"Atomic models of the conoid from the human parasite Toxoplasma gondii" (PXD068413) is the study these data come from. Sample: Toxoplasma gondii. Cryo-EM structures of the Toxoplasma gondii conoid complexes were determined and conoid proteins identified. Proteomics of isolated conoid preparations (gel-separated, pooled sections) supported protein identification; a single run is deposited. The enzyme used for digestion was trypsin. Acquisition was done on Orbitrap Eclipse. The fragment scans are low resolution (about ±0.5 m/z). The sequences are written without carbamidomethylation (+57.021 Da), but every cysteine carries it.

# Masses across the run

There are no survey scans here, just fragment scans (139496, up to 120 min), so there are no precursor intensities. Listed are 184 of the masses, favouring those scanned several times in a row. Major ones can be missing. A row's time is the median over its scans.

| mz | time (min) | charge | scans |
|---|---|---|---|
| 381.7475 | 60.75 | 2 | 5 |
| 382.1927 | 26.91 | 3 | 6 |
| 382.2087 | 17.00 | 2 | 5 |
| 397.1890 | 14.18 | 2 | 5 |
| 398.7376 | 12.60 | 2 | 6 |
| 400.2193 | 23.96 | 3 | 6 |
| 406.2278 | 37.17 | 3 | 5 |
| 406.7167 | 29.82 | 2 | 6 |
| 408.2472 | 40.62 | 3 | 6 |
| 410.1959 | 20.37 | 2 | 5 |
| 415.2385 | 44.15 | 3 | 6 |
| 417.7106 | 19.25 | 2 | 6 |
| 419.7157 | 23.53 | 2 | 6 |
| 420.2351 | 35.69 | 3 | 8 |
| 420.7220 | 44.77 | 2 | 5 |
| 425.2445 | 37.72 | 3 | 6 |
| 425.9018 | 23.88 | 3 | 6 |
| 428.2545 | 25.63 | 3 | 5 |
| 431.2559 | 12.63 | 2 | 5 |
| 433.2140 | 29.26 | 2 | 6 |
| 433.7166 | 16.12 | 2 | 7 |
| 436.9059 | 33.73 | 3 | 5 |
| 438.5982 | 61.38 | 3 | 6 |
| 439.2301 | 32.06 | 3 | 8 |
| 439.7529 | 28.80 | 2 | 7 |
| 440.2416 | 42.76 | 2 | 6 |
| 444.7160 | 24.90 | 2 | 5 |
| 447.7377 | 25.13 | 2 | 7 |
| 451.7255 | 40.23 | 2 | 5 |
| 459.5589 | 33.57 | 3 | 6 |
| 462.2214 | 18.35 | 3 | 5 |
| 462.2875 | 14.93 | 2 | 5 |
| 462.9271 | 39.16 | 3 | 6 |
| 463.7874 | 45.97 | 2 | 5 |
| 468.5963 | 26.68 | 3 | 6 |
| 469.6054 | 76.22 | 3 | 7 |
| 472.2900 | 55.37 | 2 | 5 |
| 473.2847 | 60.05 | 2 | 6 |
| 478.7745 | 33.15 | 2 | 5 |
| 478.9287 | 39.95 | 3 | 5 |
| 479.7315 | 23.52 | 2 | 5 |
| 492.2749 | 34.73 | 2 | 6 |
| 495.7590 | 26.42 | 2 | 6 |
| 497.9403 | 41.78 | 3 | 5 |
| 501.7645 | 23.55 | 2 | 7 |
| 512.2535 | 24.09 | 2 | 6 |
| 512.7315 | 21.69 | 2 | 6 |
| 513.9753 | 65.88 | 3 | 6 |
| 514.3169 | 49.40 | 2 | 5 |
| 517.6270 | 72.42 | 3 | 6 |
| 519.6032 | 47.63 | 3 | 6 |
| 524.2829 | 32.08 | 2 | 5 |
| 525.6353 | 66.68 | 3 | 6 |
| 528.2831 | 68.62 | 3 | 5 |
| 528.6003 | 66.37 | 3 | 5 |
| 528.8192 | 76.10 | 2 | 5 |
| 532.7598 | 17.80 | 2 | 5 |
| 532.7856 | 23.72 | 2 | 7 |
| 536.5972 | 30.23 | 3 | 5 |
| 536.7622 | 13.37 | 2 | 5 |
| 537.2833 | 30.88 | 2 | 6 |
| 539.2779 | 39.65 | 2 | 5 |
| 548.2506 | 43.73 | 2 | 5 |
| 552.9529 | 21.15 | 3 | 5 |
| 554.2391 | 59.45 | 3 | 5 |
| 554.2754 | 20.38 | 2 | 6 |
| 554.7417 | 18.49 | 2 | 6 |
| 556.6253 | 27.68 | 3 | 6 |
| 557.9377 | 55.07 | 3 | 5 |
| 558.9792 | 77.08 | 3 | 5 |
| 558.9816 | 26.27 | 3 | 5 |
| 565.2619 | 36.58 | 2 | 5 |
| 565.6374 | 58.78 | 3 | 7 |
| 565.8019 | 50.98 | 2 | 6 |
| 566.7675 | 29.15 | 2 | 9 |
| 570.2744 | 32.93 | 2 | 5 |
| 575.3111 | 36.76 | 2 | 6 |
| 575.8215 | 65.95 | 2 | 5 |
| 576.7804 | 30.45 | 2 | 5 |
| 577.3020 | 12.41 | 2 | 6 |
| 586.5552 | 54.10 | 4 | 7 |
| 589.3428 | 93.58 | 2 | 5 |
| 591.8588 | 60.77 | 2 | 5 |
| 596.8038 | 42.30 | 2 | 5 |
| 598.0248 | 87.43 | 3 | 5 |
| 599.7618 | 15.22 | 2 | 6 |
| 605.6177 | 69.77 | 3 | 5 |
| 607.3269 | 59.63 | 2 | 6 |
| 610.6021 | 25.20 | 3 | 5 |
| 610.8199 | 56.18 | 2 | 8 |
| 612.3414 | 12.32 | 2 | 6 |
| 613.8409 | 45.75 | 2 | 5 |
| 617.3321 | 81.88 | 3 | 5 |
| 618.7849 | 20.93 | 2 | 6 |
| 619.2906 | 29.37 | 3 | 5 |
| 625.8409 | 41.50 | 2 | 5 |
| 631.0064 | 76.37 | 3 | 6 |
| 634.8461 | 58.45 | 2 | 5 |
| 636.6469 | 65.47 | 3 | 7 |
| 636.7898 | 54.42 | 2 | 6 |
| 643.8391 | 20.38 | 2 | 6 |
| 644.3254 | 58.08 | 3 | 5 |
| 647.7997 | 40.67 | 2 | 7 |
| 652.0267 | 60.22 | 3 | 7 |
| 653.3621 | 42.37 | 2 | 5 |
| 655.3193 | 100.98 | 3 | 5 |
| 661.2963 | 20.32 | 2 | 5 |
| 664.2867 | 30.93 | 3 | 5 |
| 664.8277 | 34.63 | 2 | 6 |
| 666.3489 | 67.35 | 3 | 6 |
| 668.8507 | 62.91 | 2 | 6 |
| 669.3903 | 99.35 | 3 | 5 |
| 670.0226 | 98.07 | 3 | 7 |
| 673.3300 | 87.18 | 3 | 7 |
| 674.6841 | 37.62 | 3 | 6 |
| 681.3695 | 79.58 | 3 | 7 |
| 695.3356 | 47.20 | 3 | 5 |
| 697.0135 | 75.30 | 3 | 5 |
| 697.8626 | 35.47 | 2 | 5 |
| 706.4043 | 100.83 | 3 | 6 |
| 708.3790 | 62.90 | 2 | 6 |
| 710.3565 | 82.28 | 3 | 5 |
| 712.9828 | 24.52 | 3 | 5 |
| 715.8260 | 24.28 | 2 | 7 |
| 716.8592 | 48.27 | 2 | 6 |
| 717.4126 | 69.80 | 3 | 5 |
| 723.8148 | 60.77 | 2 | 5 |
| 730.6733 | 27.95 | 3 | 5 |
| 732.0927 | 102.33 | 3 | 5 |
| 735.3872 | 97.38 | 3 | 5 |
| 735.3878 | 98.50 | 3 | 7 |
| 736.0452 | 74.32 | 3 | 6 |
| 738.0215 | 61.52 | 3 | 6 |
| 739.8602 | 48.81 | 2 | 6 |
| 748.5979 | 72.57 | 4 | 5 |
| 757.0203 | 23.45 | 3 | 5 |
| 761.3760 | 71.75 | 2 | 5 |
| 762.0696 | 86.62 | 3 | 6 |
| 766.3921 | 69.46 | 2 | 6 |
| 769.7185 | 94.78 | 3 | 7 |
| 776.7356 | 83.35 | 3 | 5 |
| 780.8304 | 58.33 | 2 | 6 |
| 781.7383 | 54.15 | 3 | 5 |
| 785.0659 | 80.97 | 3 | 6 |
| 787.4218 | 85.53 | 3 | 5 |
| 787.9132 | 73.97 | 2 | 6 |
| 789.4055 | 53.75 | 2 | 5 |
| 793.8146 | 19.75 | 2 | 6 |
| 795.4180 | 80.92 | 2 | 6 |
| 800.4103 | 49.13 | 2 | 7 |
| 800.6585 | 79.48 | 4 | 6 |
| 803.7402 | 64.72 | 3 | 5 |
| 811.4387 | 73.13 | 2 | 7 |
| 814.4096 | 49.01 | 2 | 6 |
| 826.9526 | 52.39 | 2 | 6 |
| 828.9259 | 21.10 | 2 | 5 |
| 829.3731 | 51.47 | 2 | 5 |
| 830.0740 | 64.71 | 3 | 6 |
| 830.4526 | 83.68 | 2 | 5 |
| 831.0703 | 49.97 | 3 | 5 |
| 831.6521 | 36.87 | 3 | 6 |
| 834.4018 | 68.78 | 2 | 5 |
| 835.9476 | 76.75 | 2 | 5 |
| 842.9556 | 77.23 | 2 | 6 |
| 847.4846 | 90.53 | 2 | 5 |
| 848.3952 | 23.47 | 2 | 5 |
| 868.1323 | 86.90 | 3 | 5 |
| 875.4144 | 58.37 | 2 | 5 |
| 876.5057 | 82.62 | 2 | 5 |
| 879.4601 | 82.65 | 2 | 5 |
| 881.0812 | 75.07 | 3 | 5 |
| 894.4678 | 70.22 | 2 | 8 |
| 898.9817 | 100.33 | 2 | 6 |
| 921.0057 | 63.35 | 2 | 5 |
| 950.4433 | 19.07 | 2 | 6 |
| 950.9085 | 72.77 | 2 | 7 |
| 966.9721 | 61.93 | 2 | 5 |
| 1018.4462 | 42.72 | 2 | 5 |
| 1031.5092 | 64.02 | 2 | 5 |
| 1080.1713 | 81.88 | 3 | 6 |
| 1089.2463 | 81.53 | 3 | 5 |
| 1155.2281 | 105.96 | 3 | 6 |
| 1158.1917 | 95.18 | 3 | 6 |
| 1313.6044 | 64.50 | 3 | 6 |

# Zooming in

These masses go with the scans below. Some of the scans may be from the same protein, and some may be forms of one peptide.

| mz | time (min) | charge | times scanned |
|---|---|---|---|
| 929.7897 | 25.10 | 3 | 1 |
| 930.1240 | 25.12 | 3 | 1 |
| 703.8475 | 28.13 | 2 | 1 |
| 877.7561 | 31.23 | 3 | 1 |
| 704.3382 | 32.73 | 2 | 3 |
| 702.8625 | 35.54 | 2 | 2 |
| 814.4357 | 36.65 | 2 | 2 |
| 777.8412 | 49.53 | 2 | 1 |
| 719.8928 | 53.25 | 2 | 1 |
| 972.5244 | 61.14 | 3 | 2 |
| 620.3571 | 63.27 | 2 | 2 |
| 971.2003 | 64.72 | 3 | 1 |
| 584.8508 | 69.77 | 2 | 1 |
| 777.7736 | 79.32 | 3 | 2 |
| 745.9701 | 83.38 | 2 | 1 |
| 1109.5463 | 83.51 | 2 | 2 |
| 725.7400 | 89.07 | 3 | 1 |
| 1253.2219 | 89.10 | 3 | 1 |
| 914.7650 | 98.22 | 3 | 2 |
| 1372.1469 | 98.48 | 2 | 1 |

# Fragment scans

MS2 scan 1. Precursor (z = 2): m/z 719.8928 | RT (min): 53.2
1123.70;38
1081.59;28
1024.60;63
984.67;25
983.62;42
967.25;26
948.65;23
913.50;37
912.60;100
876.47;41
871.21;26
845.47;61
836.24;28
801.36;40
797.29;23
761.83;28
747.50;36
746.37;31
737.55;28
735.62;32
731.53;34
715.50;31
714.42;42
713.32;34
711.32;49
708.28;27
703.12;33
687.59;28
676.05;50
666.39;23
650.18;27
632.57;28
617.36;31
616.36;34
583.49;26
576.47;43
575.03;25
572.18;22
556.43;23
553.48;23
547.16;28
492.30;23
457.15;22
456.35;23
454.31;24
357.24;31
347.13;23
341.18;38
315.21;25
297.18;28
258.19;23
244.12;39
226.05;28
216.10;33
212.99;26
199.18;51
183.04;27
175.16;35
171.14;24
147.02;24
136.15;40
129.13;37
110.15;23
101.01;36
Labelled peaks: y1 +K (147.02), y6 (714.42), y8 +PT (912.60), y9 +A (983.62), y9^2 (492.30), b3 +VEQ (357.24), b4 +V (456.35), y1-H2O (129.13), b7-NH3 (708.28), p-H2O^2 (711.32), y8 M+1 (913.50), y9 M+1 (984.67)
Candidate: VEQVAPTPEELVK, probability 98%
Source protein: Formin FRM2 (FRM2, A0A125YM16)

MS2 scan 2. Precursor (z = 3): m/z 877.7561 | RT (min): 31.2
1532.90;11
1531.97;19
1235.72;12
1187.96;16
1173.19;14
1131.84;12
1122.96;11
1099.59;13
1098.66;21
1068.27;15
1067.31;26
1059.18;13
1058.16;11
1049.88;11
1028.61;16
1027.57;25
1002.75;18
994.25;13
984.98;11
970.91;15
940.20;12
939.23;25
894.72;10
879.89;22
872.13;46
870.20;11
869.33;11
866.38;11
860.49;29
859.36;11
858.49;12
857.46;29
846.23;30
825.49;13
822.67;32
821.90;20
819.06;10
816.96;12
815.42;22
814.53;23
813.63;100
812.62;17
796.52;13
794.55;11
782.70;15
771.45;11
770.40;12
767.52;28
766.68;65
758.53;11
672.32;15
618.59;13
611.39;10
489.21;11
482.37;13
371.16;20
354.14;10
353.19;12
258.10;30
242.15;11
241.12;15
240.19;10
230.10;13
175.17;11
Labelled peaks: y1 +R (175.17), y8 (672.32), y11 +GGA (857.46), y13 +GL (1027.57), y14 +A (1098.66), y15 +H (1235.72), y15^2 (618.59), y18^2 +PQA (766.68), y22^2 (1002.75), y23^2 +E (1067.31), y25^2 +LQ (1187.96), b2 +QE (258.10), b3 +L (371.16), y23-H2O^2 (1058.16), b2-H2O (240.19), b2-NH3 (241.12), b3-H2O (353.19), b7-H2O (825.49), b13-H2O^2 (758.53), b15-H2O^2 (822.67), a2 (230.10), p-H2O^3 (872.13), y11 M+1 (858.49), y13 M+1 (1028.61), y14 M+1 (1099.59)
Candidate: QELQEQSEQPQAHAGLGGAGAGPSAGR, probability 99%
Source protein: Leucine rich repeat protein (TGME49_313370, A0A125YQX7)

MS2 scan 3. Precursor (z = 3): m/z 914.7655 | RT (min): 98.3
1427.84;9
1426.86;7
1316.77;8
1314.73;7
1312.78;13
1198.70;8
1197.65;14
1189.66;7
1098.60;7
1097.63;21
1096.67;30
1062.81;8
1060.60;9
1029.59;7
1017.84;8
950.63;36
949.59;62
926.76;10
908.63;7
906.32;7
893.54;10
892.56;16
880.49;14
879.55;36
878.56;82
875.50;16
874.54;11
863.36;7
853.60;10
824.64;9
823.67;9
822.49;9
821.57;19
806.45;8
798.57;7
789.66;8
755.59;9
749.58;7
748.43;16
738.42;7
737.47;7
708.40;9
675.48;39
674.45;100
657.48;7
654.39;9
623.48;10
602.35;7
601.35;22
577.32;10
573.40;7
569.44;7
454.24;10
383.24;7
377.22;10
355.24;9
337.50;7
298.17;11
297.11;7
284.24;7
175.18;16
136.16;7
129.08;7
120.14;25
Labelled peaks: y1 +R (175.18), y3 +SD (377.22), y5 +SL (577.32), y6 +P (674.45), y7 +F (821.57), y8 +G (878.56), y9 +A (949.59), y10 +F (1096.67), y11 +T (1197.65), y12 +D (1312.78), y13 +N (1426.86), b4 (383.24), b5 +A (454.24), b6 +F (601.35), b7 +F (748.43), b9 +GS (892.56), b11 +PA (1060.60), b13^2 +QG (623.48), b14 +A (1316.77), y21-H2O^2 (1062.81), b9-H2O (874.54), b9-NH3 (875.50), a2 (129.08), a4 (355.24), a6 (573.40), imm. F (120.14), b6 M+1 (602.35), y6 M+1 (675.48), y7 M+1 (822.49), y8 M+1 (879.55), b9 M+1 (893.54), y9 M+1 (950.63), y10 M+1 (1097.63), y11 M+1 (1198.70)
Candidate: VGPEAFFGSPAQGANDTFAGFPSLSDR, probability 99%
Source protein: Leucine rich repeat protein (TGME49_313370, A0A125YQX7)

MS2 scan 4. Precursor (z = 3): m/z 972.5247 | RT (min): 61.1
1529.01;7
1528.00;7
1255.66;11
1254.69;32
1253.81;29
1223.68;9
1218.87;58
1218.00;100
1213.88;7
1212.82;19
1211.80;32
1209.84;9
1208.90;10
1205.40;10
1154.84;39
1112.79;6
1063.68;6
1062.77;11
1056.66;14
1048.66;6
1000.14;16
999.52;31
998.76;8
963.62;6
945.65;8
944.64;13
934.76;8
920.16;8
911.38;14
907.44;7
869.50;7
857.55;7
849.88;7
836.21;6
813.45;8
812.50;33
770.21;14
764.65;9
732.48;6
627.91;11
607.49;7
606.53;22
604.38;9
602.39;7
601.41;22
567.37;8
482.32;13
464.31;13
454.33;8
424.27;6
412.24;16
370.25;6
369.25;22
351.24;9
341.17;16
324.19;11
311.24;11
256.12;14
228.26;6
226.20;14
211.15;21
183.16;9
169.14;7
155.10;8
Labelled peaks: y7 (601.41), y11 (944.64), y14 +PAV (1211.80), y14^2 (606.53), y18 (1528.00), y18^2 (764.65), y21^3 +PSV (604.38), y22^2 +G (934.76), y24^2 +GA (998.76), y26^2 +GA (1062.77), y30^2 (1218.00), y30^3 (812.50), y31^3 +L (849.88), y33^3 +PL (920.16), b3 +SAP (256.12), b4 +L (369.25), b5 +L (482.32), b13 (1048.66), y30-H2O^2 (1208.90), b4-H2O (351.24), b5-H2O (464.31), a3 (228.26), a5 (454.33), b4 M+1 (370.25), y7 M+1 (602.39), y11 M+1 (945.65), y14 M+1 (1212.82), y18 M+1 (1529.01)
Candidate: SAPLLPGGVGAGAGPSVSASAPAVSGAKPASGAAK, probability 90%
Source protein: Leucine rich repeat protein (TGME49_313370, A0A125YQX7)

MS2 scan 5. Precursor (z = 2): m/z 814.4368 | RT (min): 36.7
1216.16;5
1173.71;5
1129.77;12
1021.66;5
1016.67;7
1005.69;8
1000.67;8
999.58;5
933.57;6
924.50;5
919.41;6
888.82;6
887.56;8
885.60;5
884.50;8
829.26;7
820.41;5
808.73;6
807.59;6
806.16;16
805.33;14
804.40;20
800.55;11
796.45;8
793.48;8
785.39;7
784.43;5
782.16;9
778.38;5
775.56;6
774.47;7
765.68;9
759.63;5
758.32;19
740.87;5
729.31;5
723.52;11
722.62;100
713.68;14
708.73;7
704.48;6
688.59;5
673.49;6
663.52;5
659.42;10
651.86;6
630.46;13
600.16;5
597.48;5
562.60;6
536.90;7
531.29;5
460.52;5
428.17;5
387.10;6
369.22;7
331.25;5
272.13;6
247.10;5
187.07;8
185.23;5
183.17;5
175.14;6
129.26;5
Labelled peaks: y1 +R (175.14), y3 +VG (331.25), y5 +AE (531.29), y6 +K (659.42), y7 +D (774.47), y8 +I (887.56), y9 +E (1016.67), y12^2 +SGV (630.46), y14^2 +PS (722.62), y15^2 +A (758.32), b2 +LA (185.23), b4 +PS (369.22), y9-NH3 (999.58), y14-H2O^2 (713.68)
Candidate: LAPSSGVEIDKAEVGR, probability 99%
Source protein: Leucine rich repeat protein (TGME49_313370, A0A125YQX7)

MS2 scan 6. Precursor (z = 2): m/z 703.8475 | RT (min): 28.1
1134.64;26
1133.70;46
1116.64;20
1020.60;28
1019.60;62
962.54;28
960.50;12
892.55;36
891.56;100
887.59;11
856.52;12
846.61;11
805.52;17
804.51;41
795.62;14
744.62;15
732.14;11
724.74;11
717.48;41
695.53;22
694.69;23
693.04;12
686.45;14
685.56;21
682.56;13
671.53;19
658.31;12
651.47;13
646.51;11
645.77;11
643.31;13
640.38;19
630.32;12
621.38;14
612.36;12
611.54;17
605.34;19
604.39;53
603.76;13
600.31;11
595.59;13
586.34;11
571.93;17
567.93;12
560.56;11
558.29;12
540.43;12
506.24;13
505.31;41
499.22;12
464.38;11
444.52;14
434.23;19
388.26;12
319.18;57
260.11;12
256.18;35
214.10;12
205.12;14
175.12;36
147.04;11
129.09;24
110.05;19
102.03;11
Labelled peaks: y3 +GSR (319.18), y4 +D (434.23), y5 +A (505.31), y6 +V (604.39), y7 +L (717.48), y8 +S (804.51), y9 +S (891.56), y10 +A (962.54), y11 +G (1019.60), y12 +N (1133.70), b4 (388.26), y12-NH3 (1116.64), b3-H2O (256.18), b6-NH3 (499.22), b2 or y1 (175.12), b7-NH3 or y6-H2O (586.34), y5 M+1 (506.24), y6 M+1 (605.34), y8 M+1 (805.52), y9 M+1 (892.55), y11 M+1 (1020.60), y12 M+1 (1134.64)
Candidate: SSVNGASSLVADGSR, probability 99%
Source protein: Leucine rich repeat protein (TGME49_313370, A0A125YQX7)

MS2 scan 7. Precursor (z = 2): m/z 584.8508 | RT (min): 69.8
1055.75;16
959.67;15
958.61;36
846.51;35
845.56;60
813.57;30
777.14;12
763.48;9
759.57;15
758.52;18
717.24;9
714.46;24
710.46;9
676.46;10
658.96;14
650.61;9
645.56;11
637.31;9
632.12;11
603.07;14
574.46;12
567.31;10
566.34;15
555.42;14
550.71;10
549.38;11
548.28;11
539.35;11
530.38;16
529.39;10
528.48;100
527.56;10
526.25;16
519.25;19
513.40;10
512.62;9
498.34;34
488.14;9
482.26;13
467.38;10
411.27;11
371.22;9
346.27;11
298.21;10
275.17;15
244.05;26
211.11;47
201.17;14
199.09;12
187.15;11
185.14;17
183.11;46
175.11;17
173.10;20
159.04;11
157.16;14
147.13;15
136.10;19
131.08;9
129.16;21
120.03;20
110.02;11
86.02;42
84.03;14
Labelled peaks: y1 +K (147.13), y2 +Q (275.17), y3 +A (346.27), y5 +AI (530.38), y7 +LD (758.52), y8 +S (845.56), y9 +L (958.61), y10 +P (1055.75), y10^2 (528.48), b2 +LP (211.11), b4 +LS (411.27), b7 +LDA (710.46), y1-H2O (129.16), y5-NH3 (513.40), a2 (183.11), y8 M+1 (846.51), y9 M+1 (959.67)
Candidate: LPLSLDAIAQK, probability 99%
Source protein: Formin FRM2 (FRM2, A0A125YM16)

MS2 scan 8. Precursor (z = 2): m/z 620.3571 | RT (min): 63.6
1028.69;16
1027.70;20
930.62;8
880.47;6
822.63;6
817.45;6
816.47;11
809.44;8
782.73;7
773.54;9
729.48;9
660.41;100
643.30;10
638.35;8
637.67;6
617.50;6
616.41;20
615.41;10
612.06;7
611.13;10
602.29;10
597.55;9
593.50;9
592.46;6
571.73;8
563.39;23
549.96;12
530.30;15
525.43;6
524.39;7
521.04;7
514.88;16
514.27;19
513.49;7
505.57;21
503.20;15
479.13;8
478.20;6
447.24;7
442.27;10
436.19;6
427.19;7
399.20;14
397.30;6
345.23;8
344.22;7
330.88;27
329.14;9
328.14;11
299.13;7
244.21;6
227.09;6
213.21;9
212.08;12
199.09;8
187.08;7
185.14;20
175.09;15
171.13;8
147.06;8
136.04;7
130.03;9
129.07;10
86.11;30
Labelled peaks: y1 +R (175.09), y5 (503.20), y6 +L (616.41), y7 +L (729.48), y8 +S (816.47), y9 +N (930.62), y10 +P (1027.70), y10^2 (514.27), a2 (185.14), y6 M+1 (617.50), y8 M+1 (817.45), y10 M+1 (1028.69)
Candidate: IVPNSLLGDVGR, probability 99%
Source protein: Transmembrane protein (TGME49_232020, S8GAT4)

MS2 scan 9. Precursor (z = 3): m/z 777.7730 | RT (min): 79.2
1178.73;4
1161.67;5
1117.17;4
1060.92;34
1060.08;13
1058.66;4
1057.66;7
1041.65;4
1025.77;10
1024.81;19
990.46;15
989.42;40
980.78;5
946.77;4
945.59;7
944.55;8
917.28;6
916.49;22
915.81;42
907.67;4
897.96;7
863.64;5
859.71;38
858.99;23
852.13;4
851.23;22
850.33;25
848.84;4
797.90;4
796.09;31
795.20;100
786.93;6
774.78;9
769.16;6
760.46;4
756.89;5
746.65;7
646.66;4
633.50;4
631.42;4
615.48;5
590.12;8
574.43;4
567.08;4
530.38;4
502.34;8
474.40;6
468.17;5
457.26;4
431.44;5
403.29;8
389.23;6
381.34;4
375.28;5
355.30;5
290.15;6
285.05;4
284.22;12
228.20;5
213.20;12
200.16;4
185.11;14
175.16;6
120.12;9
Labelled peaks: y1 +R (175.16), y11 (1178.73), y11^2 (590.12), y12^2 +L (646.66), y14^2 +SL (746.65), y15^2 +P (795.20), y16^2 +Q (858.99), y17^2 +I (915.81), y18^2 +F (989.42), y19^2 +A (1024.81), y20^2 +A (1060.08), b2 +VL (213.20), b3 +A (284.22), b4 +A (355.30), b5 +F (502.34), b6 +I (615.48), b19^2 (944.55), a2 (185.11), y16-H2O^2 or y16-NH3^2 (850.33), imm. F (120.12)
Candidate: VLAAFIQPSLLPTTSSSSSLRR, probability 99%
Source protein: Leucine rich repeat protein (TGME49_313370, A0A125YQX7)

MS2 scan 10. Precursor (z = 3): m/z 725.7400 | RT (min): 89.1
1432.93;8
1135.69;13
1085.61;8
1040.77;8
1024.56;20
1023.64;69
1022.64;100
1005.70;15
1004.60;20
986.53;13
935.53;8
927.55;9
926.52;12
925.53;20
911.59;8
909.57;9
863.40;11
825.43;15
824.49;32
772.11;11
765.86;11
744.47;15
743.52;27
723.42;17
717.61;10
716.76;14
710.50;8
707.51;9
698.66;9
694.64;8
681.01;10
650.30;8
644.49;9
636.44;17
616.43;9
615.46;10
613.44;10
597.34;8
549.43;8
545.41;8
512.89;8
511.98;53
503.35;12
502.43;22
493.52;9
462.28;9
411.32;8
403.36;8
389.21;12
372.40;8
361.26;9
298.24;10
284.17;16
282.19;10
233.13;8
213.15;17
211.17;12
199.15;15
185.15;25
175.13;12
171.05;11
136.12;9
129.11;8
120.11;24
Compared with scan 9, this peptide measures about 156.10 Da lighter. Shared peaks include that scan's b2, b3, b5, b6 and y1. Moved by the same mass, divided by the ion's charge: scan 9's y11 to 1022.64 (y10 here), y11^2 to 511.98 (y10^2 here).
Labelled peaks: y1 +R (175.13), y4 +SSL (462.28), y5 +S (549.43), y6 +S (636.44), y7 +S (723.42), y8 +T (824.49), y9 +T (925.53), y10 +P (1022.64), y10^2 (511.98), y11 +L (1135.69), y14 +PSL (1432.93), b2 +VL (213.15), b3 +A (284.17), b5 +AF (502.43), b6 +I (615.46), b7 +Q (743.52), b7^2 (372.40), b10 +PSL (1040.77), y10-H2O (1004.60), y15-H2O^2 (772.11), b6-H2O (597.34), b9-H2O (909.57), b19-H2O^2 (935.53), a2 (185.15), imm. F (120.11), b7 M+1 (744.47), y8 M+1 (825.43), y9 M+1 (926.52), y10-H2O M+1 (1005.70), y10 M+1 (1023.64)
Candidate: VLAAFIQPSLLPTTSSSSSLR, probability 99%
Source protein: Leucine rich repeat protein (TGME49_313370, A0A125YQX7)

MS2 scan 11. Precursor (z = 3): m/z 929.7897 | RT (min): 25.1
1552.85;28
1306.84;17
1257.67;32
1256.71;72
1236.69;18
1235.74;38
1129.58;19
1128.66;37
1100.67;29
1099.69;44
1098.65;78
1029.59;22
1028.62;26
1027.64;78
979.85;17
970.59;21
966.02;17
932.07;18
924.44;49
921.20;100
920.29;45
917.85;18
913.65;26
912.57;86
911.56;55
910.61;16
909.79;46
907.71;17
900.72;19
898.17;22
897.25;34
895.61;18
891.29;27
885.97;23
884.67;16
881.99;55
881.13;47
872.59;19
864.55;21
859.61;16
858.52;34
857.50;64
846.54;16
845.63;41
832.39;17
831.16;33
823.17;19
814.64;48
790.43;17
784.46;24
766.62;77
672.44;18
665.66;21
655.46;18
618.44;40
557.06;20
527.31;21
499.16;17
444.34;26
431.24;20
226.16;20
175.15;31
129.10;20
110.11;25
Compared with scan 2, the neutral mass is about 156.10 Da heavier. The peaks in common include that scan's y1, y8, y11, y13, y14, y15, y15^2 and y18^2.
Labelled peaks: y1 +R (175.15), y8 (672.44), y11 +GGA (857.50), y12 +L (970.59), y13 +G (1027.64), y14 +A (1098.65), y15 +H (1235.74), y15^2 (618.44), y16 +A (1306.84), y18^2 +PQ (766.62), b5 (655.46), b6 +E (784.46), b7 +Q (912.57), b9 +SE (1128.66), b10 +Q (1256.71), b13 +PQA (1552.85), b14^2 +H (845.63), b15^2 +A (881.13), b16^2 +G (909.79), b17^2 +L (966.02), b16-H2O^2 (900.72), b4 or y6-NH3 (527.31), imm. H (110.11), y11 M+1 (858.52), b7 M+1 (913.65), y13 M+1 (1028.62), y14 M+1 (1099.69), b9 M+1 (1129.58), y15 M+1 (1236.69), b10 M+1 (1257.67)
Candidate: RQELQEQSEQPQAHAGLGGAGAGPSAGR, probability 99%
Source protein: Leucine rich repeat protein (TGME49_313370, A0A125YQX7)

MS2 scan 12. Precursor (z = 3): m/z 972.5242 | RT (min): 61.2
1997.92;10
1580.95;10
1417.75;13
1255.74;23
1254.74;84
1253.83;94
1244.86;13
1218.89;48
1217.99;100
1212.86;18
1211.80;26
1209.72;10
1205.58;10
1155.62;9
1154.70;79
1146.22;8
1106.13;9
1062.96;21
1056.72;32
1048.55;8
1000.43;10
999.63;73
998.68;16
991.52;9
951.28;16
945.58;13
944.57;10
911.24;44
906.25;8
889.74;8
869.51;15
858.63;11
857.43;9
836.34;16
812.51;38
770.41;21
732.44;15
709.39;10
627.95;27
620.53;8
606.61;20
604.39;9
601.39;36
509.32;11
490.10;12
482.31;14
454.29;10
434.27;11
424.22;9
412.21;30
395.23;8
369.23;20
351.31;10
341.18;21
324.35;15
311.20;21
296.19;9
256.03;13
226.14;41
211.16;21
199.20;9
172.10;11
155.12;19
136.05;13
The same precursor as scan 4 and at about the same time. Shared peaks include scan 4's y11, y14, y14^2, y21^3, y24^2, y26^2, y30^2 and y30^3.
Labelled peaks: y7 (601.39), y10 +GAK (857.43), y11 +S (944.57), y14 +PAV (1211.80), y14^2 (606.61), y21^2 (906.25), y21^3 (604.39), y24^2 +GAG (998.68), y26^2 +GA (1062.96), y30^2 (1217.99), y30^3 (812.51), b3 +SAP (256.03), b4 +L (369.23), b5 +L (482.31), b13 (1048.55), b4-H2O (351.31), a4 (341.18), a5 (454.29), y14 M+1 (1212.86)
Candidate: SAPLLPGGVGAGAGPSVSASAPAVSGAKPASGAAK, probability 90%
Source protein: Leucine rich repeat protein (TGME49_313370, A0A125YQX7)

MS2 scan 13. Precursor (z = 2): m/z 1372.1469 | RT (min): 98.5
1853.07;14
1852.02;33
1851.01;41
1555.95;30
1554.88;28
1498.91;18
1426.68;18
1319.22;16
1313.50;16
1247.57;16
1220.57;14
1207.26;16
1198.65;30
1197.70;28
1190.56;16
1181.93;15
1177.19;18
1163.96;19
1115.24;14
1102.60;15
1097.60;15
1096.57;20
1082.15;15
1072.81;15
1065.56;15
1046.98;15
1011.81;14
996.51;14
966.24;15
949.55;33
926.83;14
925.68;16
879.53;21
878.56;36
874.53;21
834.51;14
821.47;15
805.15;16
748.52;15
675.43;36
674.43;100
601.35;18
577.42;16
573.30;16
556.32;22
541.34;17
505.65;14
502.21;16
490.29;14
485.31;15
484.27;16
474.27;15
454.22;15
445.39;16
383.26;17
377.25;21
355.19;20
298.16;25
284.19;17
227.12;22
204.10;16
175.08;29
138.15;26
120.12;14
Labelled peaks: y1 +R (175.08), y3 +SD (377.25), y4 +L (490.29), y5 +S (577.42), y6 +P (674.43), y7 +F (821.47), y8 +G (878.56), y9 +A (949.55), y10 +F (1096.57), y11 +T (1197.70), y13 +ND (1426.68), y15 +GA (1554.88), y18 +PAQ (1851.01), b4 (383.26), b5 +A (454.22), b6 +F (601.35), b7 +F (748.52), b9-H2O (874.53), a4 (355.19), a6 (573.30), imm. F (120.12), y6 M+1 (675.43), y8 M+1 (879.53), y10 M+1 (1097.60), y15 M+1 (1555.95), y18 M+1 (1852.02)
Candidate: VGPEAFFGSPAQGANDTFAGFPSLSDR at M+1, probability 99%
Source protein: Leucine rich repeat protein (TGME49_313370, A0A125YQX7)

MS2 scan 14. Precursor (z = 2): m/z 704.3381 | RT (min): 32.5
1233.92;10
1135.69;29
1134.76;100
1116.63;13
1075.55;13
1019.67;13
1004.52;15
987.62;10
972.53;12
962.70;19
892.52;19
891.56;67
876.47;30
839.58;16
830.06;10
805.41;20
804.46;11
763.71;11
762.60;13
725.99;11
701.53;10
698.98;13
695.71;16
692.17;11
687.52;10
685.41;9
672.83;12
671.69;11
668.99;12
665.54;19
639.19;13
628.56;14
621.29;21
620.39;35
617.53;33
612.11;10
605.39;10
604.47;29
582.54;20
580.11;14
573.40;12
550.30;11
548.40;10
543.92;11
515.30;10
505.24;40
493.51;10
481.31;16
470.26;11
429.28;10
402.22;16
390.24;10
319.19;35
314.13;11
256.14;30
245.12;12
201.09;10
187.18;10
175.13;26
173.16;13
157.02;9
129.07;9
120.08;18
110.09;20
Relative to scan 6, the neutral mass is about 0.98 Da heavier. Recurring here: scan 6's y3, y5, y9, y10 and y11.
Labelled peaks: y3 +GSR (319.19), y5 +AD (505.24), y9 (891.56), y10 +A (962.70), y11 +G (1019.67), y12 +N[+0.9840] (1134.76), y13^2 +V (617.53), y2-NH3 (245.12), y12-H2O (1116.63), b3-H2O (256.14), b5-NH3 (429.28), b2-H2O or y1-H2O (157.02), b2 or y1 (175.13), y6 or b7 (604.47), y8 or b9 (804.46), p-H2O^2 (695.71), y9 M+1 (892.52), y12 M+1 (1135.69)
Candidate: SSVN[+0.9840]GASSLVADGSR, probability 99%
Source protein: Leucine rich repeat protein (TGME49_313370, A0A125YQX7)

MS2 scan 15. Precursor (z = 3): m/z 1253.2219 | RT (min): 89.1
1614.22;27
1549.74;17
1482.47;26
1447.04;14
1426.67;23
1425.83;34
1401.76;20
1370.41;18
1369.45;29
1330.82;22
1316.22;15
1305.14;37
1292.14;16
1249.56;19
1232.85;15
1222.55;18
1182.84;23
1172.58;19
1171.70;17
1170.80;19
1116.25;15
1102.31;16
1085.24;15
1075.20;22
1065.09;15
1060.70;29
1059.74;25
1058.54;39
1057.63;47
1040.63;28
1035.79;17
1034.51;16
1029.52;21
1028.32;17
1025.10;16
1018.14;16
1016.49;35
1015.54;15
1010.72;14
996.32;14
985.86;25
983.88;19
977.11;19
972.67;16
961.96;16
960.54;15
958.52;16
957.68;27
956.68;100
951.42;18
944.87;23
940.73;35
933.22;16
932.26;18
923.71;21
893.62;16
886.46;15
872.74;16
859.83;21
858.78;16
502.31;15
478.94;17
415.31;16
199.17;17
Labelled peaks: y5 (502.31), y9 (956.68), y9^2 (478.94), y10 +T (1057.63), y11 +L (1170.80), y12 +C (1330.82), y13 +A (1401.76), y21^2 (1182.84), y24^2 +EED (1369.45), y25^2 +L (1425.83), y26^2 +L (1482.47), b16^2 (961.96), y10-NH3 (1040.63), b2-H2O (199.17), b4-H2O (415.31), y9 M+1 (957.68), y10 M+1 (1058.54), y11 M+1 (1171.70)
Candidate: ESESVDFLLEEDDREEGNDFACLTPEEVAAGQR at M+1, probability 75% / ESESVDFLLEEDDREEGN[+0.9840]DFACLTPEEVAAGQR, probability 15%
Source protein: Leucine rich repeat protein (TGME49_313370, A0A125YQX7)

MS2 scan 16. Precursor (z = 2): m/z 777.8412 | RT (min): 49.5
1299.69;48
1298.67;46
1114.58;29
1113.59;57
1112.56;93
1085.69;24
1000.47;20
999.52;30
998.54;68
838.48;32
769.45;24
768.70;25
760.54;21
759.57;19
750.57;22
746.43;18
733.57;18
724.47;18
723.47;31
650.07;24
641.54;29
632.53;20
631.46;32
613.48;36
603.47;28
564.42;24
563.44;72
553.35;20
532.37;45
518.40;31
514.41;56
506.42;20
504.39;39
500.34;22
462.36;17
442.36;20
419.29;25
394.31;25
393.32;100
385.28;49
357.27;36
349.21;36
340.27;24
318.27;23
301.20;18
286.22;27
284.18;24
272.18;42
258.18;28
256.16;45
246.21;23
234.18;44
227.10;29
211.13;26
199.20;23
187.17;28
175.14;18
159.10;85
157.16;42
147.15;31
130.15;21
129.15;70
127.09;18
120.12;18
Labelled peaks: none
Candidate: no reliable match

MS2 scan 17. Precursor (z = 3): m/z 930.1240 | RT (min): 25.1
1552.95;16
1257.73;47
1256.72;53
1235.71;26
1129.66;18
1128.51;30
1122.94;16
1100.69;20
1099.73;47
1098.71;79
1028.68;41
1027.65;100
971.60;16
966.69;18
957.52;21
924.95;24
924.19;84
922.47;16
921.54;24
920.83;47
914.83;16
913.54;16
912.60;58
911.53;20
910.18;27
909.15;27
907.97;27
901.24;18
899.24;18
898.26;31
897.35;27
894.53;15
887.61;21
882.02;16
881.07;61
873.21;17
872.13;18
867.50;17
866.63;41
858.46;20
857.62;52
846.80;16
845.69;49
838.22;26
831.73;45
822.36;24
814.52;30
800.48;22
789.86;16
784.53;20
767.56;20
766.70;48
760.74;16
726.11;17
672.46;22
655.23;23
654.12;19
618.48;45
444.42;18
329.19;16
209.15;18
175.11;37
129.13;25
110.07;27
Labelled peaks: y1 +R (175.11), y8 (672.46), y10 +GA (800.48), y11 +G (857.62), y13 +GL (1027.65), y14 +A (1098.71), y15 +H (1235.71), y15^2 (618.48), y16^2 +A (654.12), y18^2 +PQ (766.70), b6 (784.53), b7 +Q (912.60), b9 +SE (1128.51), b10 +Q (1256.72), b13 +PQA (1552.95), b14^2 +H (845.69), b15^2 +A (881.07), b22^2 (1122.94), b7-H2O (894.53), a1 (129.13), a8 (971.60), p-H2O^3 (924.19), imm. H (110.07), y11 M+1 (858.46), b7 M+1 (913.54), y13 M+1 (1028.68), y14 M+1 (1099.73), b9 M+1 (1129.66), b10 M+1 (1257.73)
Candidate: RQELQEQSEQPQAHAGLGGAGAGPSAGR at M+1, probability 99%
Source protein: Leucine rich repeat protein (TGME49_313370, A0A125YQX7)

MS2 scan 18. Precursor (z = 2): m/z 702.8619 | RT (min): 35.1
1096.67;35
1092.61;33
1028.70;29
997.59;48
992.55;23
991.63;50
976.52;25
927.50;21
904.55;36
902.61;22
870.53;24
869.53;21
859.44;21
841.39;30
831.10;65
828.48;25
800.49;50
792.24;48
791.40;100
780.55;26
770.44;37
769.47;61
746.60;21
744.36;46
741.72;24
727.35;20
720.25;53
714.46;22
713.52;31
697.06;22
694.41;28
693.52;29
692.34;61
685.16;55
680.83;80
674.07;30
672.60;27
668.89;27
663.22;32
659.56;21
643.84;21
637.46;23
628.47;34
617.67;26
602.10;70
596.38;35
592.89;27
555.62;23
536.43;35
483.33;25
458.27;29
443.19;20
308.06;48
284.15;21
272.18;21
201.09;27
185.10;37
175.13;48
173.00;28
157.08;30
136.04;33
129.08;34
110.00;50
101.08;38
Labelled peaks: y1 +R (175.13), y4 +PAD (458.27), y6 +M[+15.9949]S (692.34), y7 +V (791.40), y8 +L (904.55), y9 +S (991.63), y10 +T (1092.61), b2 +LA (185.10), b7 (713.52), y2-H2O (272.18), y12-H2O^2 (637.46), b5-H2O (483.33), b6-H2O (596.38), a2 or y1-H2O (157.08), y6 M+1 (693.52), y7 M+1 (792.24), y9 M+1 (992.55)
Candidate: LAQTSLVM[+15.9949]SPADR, probability 99%
Source protein: Transmembrane protein (TGME49_232020, S8GAT4)

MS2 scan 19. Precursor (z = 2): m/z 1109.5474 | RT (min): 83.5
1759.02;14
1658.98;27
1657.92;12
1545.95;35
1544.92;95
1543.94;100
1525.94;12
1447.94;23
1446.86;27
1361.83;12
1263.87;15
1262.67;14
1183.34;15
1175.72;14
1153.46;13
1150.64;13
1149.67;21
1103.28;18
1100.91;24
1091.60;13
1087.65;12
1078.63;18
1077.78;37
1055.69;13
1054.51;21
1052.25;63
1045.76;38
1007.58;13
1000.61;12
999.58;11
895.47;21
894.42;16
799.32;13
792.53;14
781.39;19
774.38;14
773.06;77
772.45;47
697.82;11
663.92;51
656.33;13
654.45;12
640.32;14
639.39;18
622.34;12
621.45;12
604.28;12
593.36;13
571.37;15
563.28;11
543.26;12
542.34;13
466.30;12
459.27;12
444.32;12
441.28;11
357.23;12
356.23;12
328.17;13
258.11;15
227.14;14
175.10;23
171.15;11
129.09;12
Labelled peaks: y1 +R (175.10), y6 (621.45), y7 +C (781.39), y8 +L (894.42), y9 +L (1007.58), y10 +A (1078.63), y11 +A (1149.67), y12 +L (1262.67), y14 +PS (1446.86), y15 +P (1543.94), y15^2 (772.45), y16 +N (1657.92), y17 +T (1759.02), b5 (459.27), y6-NH3 (604.28), y15-H2O (1525.94), b4-H2O (328.17), b5-H2O (441.28), b6-H2O (542.34), b7-H2O (656.33), y11 M+1 (1150.64), y14 M+1 (1447.94), y15 M+1 (1544.92)
Candidate: GNSSLTNPPSLAALLCNSSGTR at M+1, probability 99%
Source protein: Leucine rich repeat protein (TGME49_313370, A0A125YQX7)

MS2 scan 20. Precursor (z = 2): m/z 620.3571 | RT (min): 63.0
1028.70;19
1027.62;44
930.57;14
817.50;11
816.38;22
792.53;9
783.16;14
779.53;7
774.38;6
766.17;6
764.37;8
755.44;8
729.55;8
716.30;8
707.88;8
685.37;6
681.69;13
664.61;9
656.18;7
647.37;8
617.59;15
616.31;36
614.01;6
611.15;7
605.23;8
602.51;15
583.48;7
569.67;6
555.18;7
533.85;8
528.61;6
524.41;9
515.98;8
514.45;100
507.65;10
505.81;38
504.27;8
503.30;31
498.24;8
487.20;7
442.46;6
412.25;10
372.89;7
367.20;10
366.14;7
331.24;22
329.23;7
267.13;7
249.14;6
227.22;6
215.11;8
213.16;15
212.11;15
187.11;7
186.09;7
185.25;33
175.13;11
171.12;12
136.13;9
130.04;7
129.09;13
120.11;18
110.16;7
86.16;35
Same precursor as scan 8. Shared peaks include scan 8's y1, y5, y6, y7, y8, y9, y10 and y10^2.
Labelled peaks: y1 +R (175.13), y3 +VG (331.24), y5 +GD (503.30), y6 +L (616.31), y7 +L (729.55), y8 +S (816.38), y9 +N (930.57), y10 +P (1027.62), y10^2 (514.45), b2 +IV (213.16), y2-NH3 (215.11), a2 (185.25), y5 M+1 (504.27), y8 M+1 (817.50), y10 M+1 (1028.70)
Candidate: IVPNSLLGDVGR, probability 99%
Source protein: Transmembrane protein (TGME49_232020, S8GAT4)

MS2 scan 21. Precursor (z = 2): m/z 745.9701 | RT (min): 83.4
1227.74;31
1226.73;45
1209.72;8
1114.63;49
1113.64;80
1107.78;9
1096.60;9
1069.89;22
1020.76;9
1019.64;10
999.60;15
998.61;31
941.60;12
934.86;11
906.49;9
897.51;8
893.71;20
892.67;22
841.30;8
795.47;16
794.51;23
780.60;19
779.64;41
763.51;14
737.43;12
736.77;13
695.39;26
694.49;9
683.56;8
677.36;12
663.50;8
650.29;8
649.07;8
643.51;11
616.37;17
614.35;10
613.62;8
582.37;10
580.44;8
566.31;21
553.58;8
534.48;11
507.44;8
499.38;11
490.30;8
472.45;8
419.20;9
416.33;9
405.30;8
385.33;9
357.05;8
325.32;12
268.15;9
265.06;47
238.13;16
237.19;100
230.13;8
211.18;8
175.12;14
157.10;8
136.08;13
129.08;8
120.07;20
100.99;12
Labelled peaks: y4 (472.45), y7 +PPI (779.64), y8 +L (892.67), b2 +QT (230.13), b8 (906.49), b9 +I (1019.64), y1-H2O (129.08), b3-H2O (325.32), b5-NH3 (582.37), b6-H2O (694.49), b6-NH3 (695.39), a1 (100.99), p-H2O^2 (736.77), y7 M+1 (780.60)
Candidate: QTLQQLPPILLVK, probability 99%
Source protein: Formin FRM2 (FRM2, A0A125YM16)

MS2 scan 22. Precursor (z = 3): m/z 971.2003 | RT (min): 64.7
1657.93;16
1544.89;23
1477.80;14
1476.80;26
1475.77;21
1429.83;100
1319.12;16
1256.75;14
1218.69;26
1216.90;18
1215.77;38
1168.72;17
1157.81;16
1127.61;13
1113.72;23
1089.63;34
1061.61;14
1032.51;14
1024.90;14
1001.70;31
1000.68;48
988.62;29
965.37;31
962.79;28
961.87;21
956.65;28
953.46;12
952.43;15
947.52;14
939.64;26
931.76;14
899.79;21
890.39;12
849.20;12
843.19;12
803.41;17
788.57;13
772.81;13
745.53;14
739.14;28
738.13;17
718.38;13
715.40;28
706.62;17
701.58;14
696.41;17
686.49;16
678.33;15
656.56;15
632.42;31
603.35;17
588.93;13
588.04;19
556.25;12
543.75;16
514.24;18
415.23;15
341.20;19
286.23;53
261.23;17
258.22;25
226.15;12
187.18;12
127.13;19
Labelled peaks: none
Candidate: no reliable match

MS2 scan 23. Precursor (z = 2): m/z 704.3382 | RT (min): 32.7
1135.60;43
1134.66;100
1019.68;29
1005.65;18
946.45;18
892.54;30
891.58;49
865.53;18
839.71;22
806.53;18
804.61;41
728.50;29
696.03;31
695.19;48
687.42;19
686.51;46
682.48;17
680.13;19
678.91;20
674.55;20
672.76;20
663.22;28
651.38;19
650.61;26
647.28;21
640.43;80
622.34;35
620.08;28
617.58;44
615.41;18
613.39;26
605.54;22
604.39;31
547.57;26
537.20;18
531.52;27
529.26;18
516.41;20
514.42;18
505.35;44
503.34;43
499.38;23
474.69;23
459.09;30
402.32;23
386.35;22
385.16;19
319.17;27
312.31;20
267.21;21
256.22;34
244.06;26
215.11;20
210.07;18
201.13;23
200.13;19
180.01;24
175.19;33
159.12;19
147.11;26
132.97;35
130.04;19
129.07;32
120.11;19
The same precursor as scan 14 and at about the same time. The peaks in common include that scan's y3, y5, y9, y11, y12 and y13^2.
Labelled peaks: y3 +GSR (319.17), y5 +AD (505.35), y8 +SLV (804.61), y9 +S (891.58), y11 +GA (1019.68), y12 +N[+0.9840] (1134.66), y13^2 +V (617.58), b3-H2O (256.22), b6-H2O (499.38), a2 (147.11), y1 or b2 (175.19), y6 or b7 (604.39), p-H2O^2 (695.19), y9 M+1 (892.54), y12 M+1 (1135.60)
Candidate: SSVN[+0.9840]GASSLVADGSR, probability 98%
Source protein: Leucine rich repeat protein (TGME49_313370, A0A125YQX7)

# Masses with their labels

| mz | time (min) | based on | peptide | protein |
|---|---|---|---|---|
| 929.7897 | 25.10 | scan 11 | RQELQEQSEQPQAHAGLGGAGAGPSAGR | Leucine rich repeat protein (A0A125YQX7) |
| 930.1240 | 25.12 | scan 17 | RQELQEQSEQPQAHAGLGGAGAGPSAGR at M+1 | Leucine rich repeat protein (A0A125YQX7) |
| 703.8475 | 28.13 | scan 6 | SSVNGASSLVADGSR | Leucine rich repeat protein (A0A125YQX7) |
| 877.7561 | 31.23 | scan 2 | QELQEQSEQPQAHAGLGGAGAGPSAGR | Leucine rich repeat protein (A0A125YQX7) |
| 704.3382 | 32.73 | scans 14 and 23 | SSVN[+0.9840]GASSLVADGSR | Leucine rich repeat protein (A0A125YQX7) |
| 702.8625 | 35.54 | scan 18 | LAQTSLVM[+15.9949]SPADR | Transmembrane protein (S8GAT4) |
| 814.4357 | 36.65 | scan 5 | LAPSSGVEIDKAEVGR | Leucine rich repeat protein (A0A125YQX7) |
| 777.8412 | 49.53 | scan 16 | unassigned | - |
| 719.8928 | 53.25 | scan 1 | VEQVAPTPEELVK | FRM2 |
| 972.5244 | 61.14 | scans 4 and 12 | SAPLLPGGVGAGAGPSVSASAPAVSGAKPASGAAK | Leucine rich repeat protein (A0A125YQX7) |
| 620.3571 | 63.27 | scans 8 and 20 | IVPNSLLGDVGR | Transmembrane protein (S8GAT4) |
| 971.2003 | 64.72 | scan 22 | unassigned | - |
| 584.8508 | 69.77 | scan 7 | LPLSLDAIAQK | FRM2 |
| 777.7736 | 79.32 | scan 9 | VLAAFIQPSLLPTTSSSSSLRR | Leucine rich repeat protein (A0A125YQX7) |
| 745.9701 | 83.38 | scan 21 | QTLQQLPPILLVK | FRM2 |
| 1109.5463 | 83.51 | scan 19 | GNSSLTNPPSLAALLCNSSGTR at M+1 | Leucine rich repeat protein (A0A125YQX7) |
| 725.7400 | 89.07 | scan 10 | VLAAFIQPSLLPTTSSSSSLR | Leucine rich repeat protein (A0A125YQX7) |
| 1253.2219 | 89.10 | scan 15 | ESESVDFLLEEDDREEGNDFACLTPEEVAAGQR at M+1 (uncertain) | Leucine rich repeat protein (A0A125YQX7) |
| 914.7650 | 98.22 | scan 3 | VGPEAFFGSPAQGANDTFAGFPSLSDR | Leucine rich repeat protein (A0A125YQX7) |
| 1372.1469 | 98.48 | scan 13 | VGPEAFFGSPAQGANDTFAGFPSLSDR at M+1 | Leucine rich repeat protein (A0A125YQX7) |

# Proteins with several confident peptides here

- Scans 1, 7 and 21: 3 peptides of Formin FRM2 (FRM2, A0A125YM16). These scans cover residues 3516-3526, 3543-3555 and 3678-3690 of its 4709 residues.
- Scans 2, 3, 4, 5, 6, 9, 10, 11, 12, 13, 14, 15, 17, 19 and 23: 10 peptides of Leucine rich repeat protein (TGME49_313370, A0A125YQX7). These scans cover residues 30-44, 94-128, 204-225, 637-652, 839-871, 1017-1043, 1159-1180 and 1460-1487 of its 1687 residues.
- Scans 8, 18 and 20: 2 peptides of Transmembrane protein (TGME49_232020, S8GAT4). These scans cover residues 685-696 and 1100-1112 of its 1257 residues.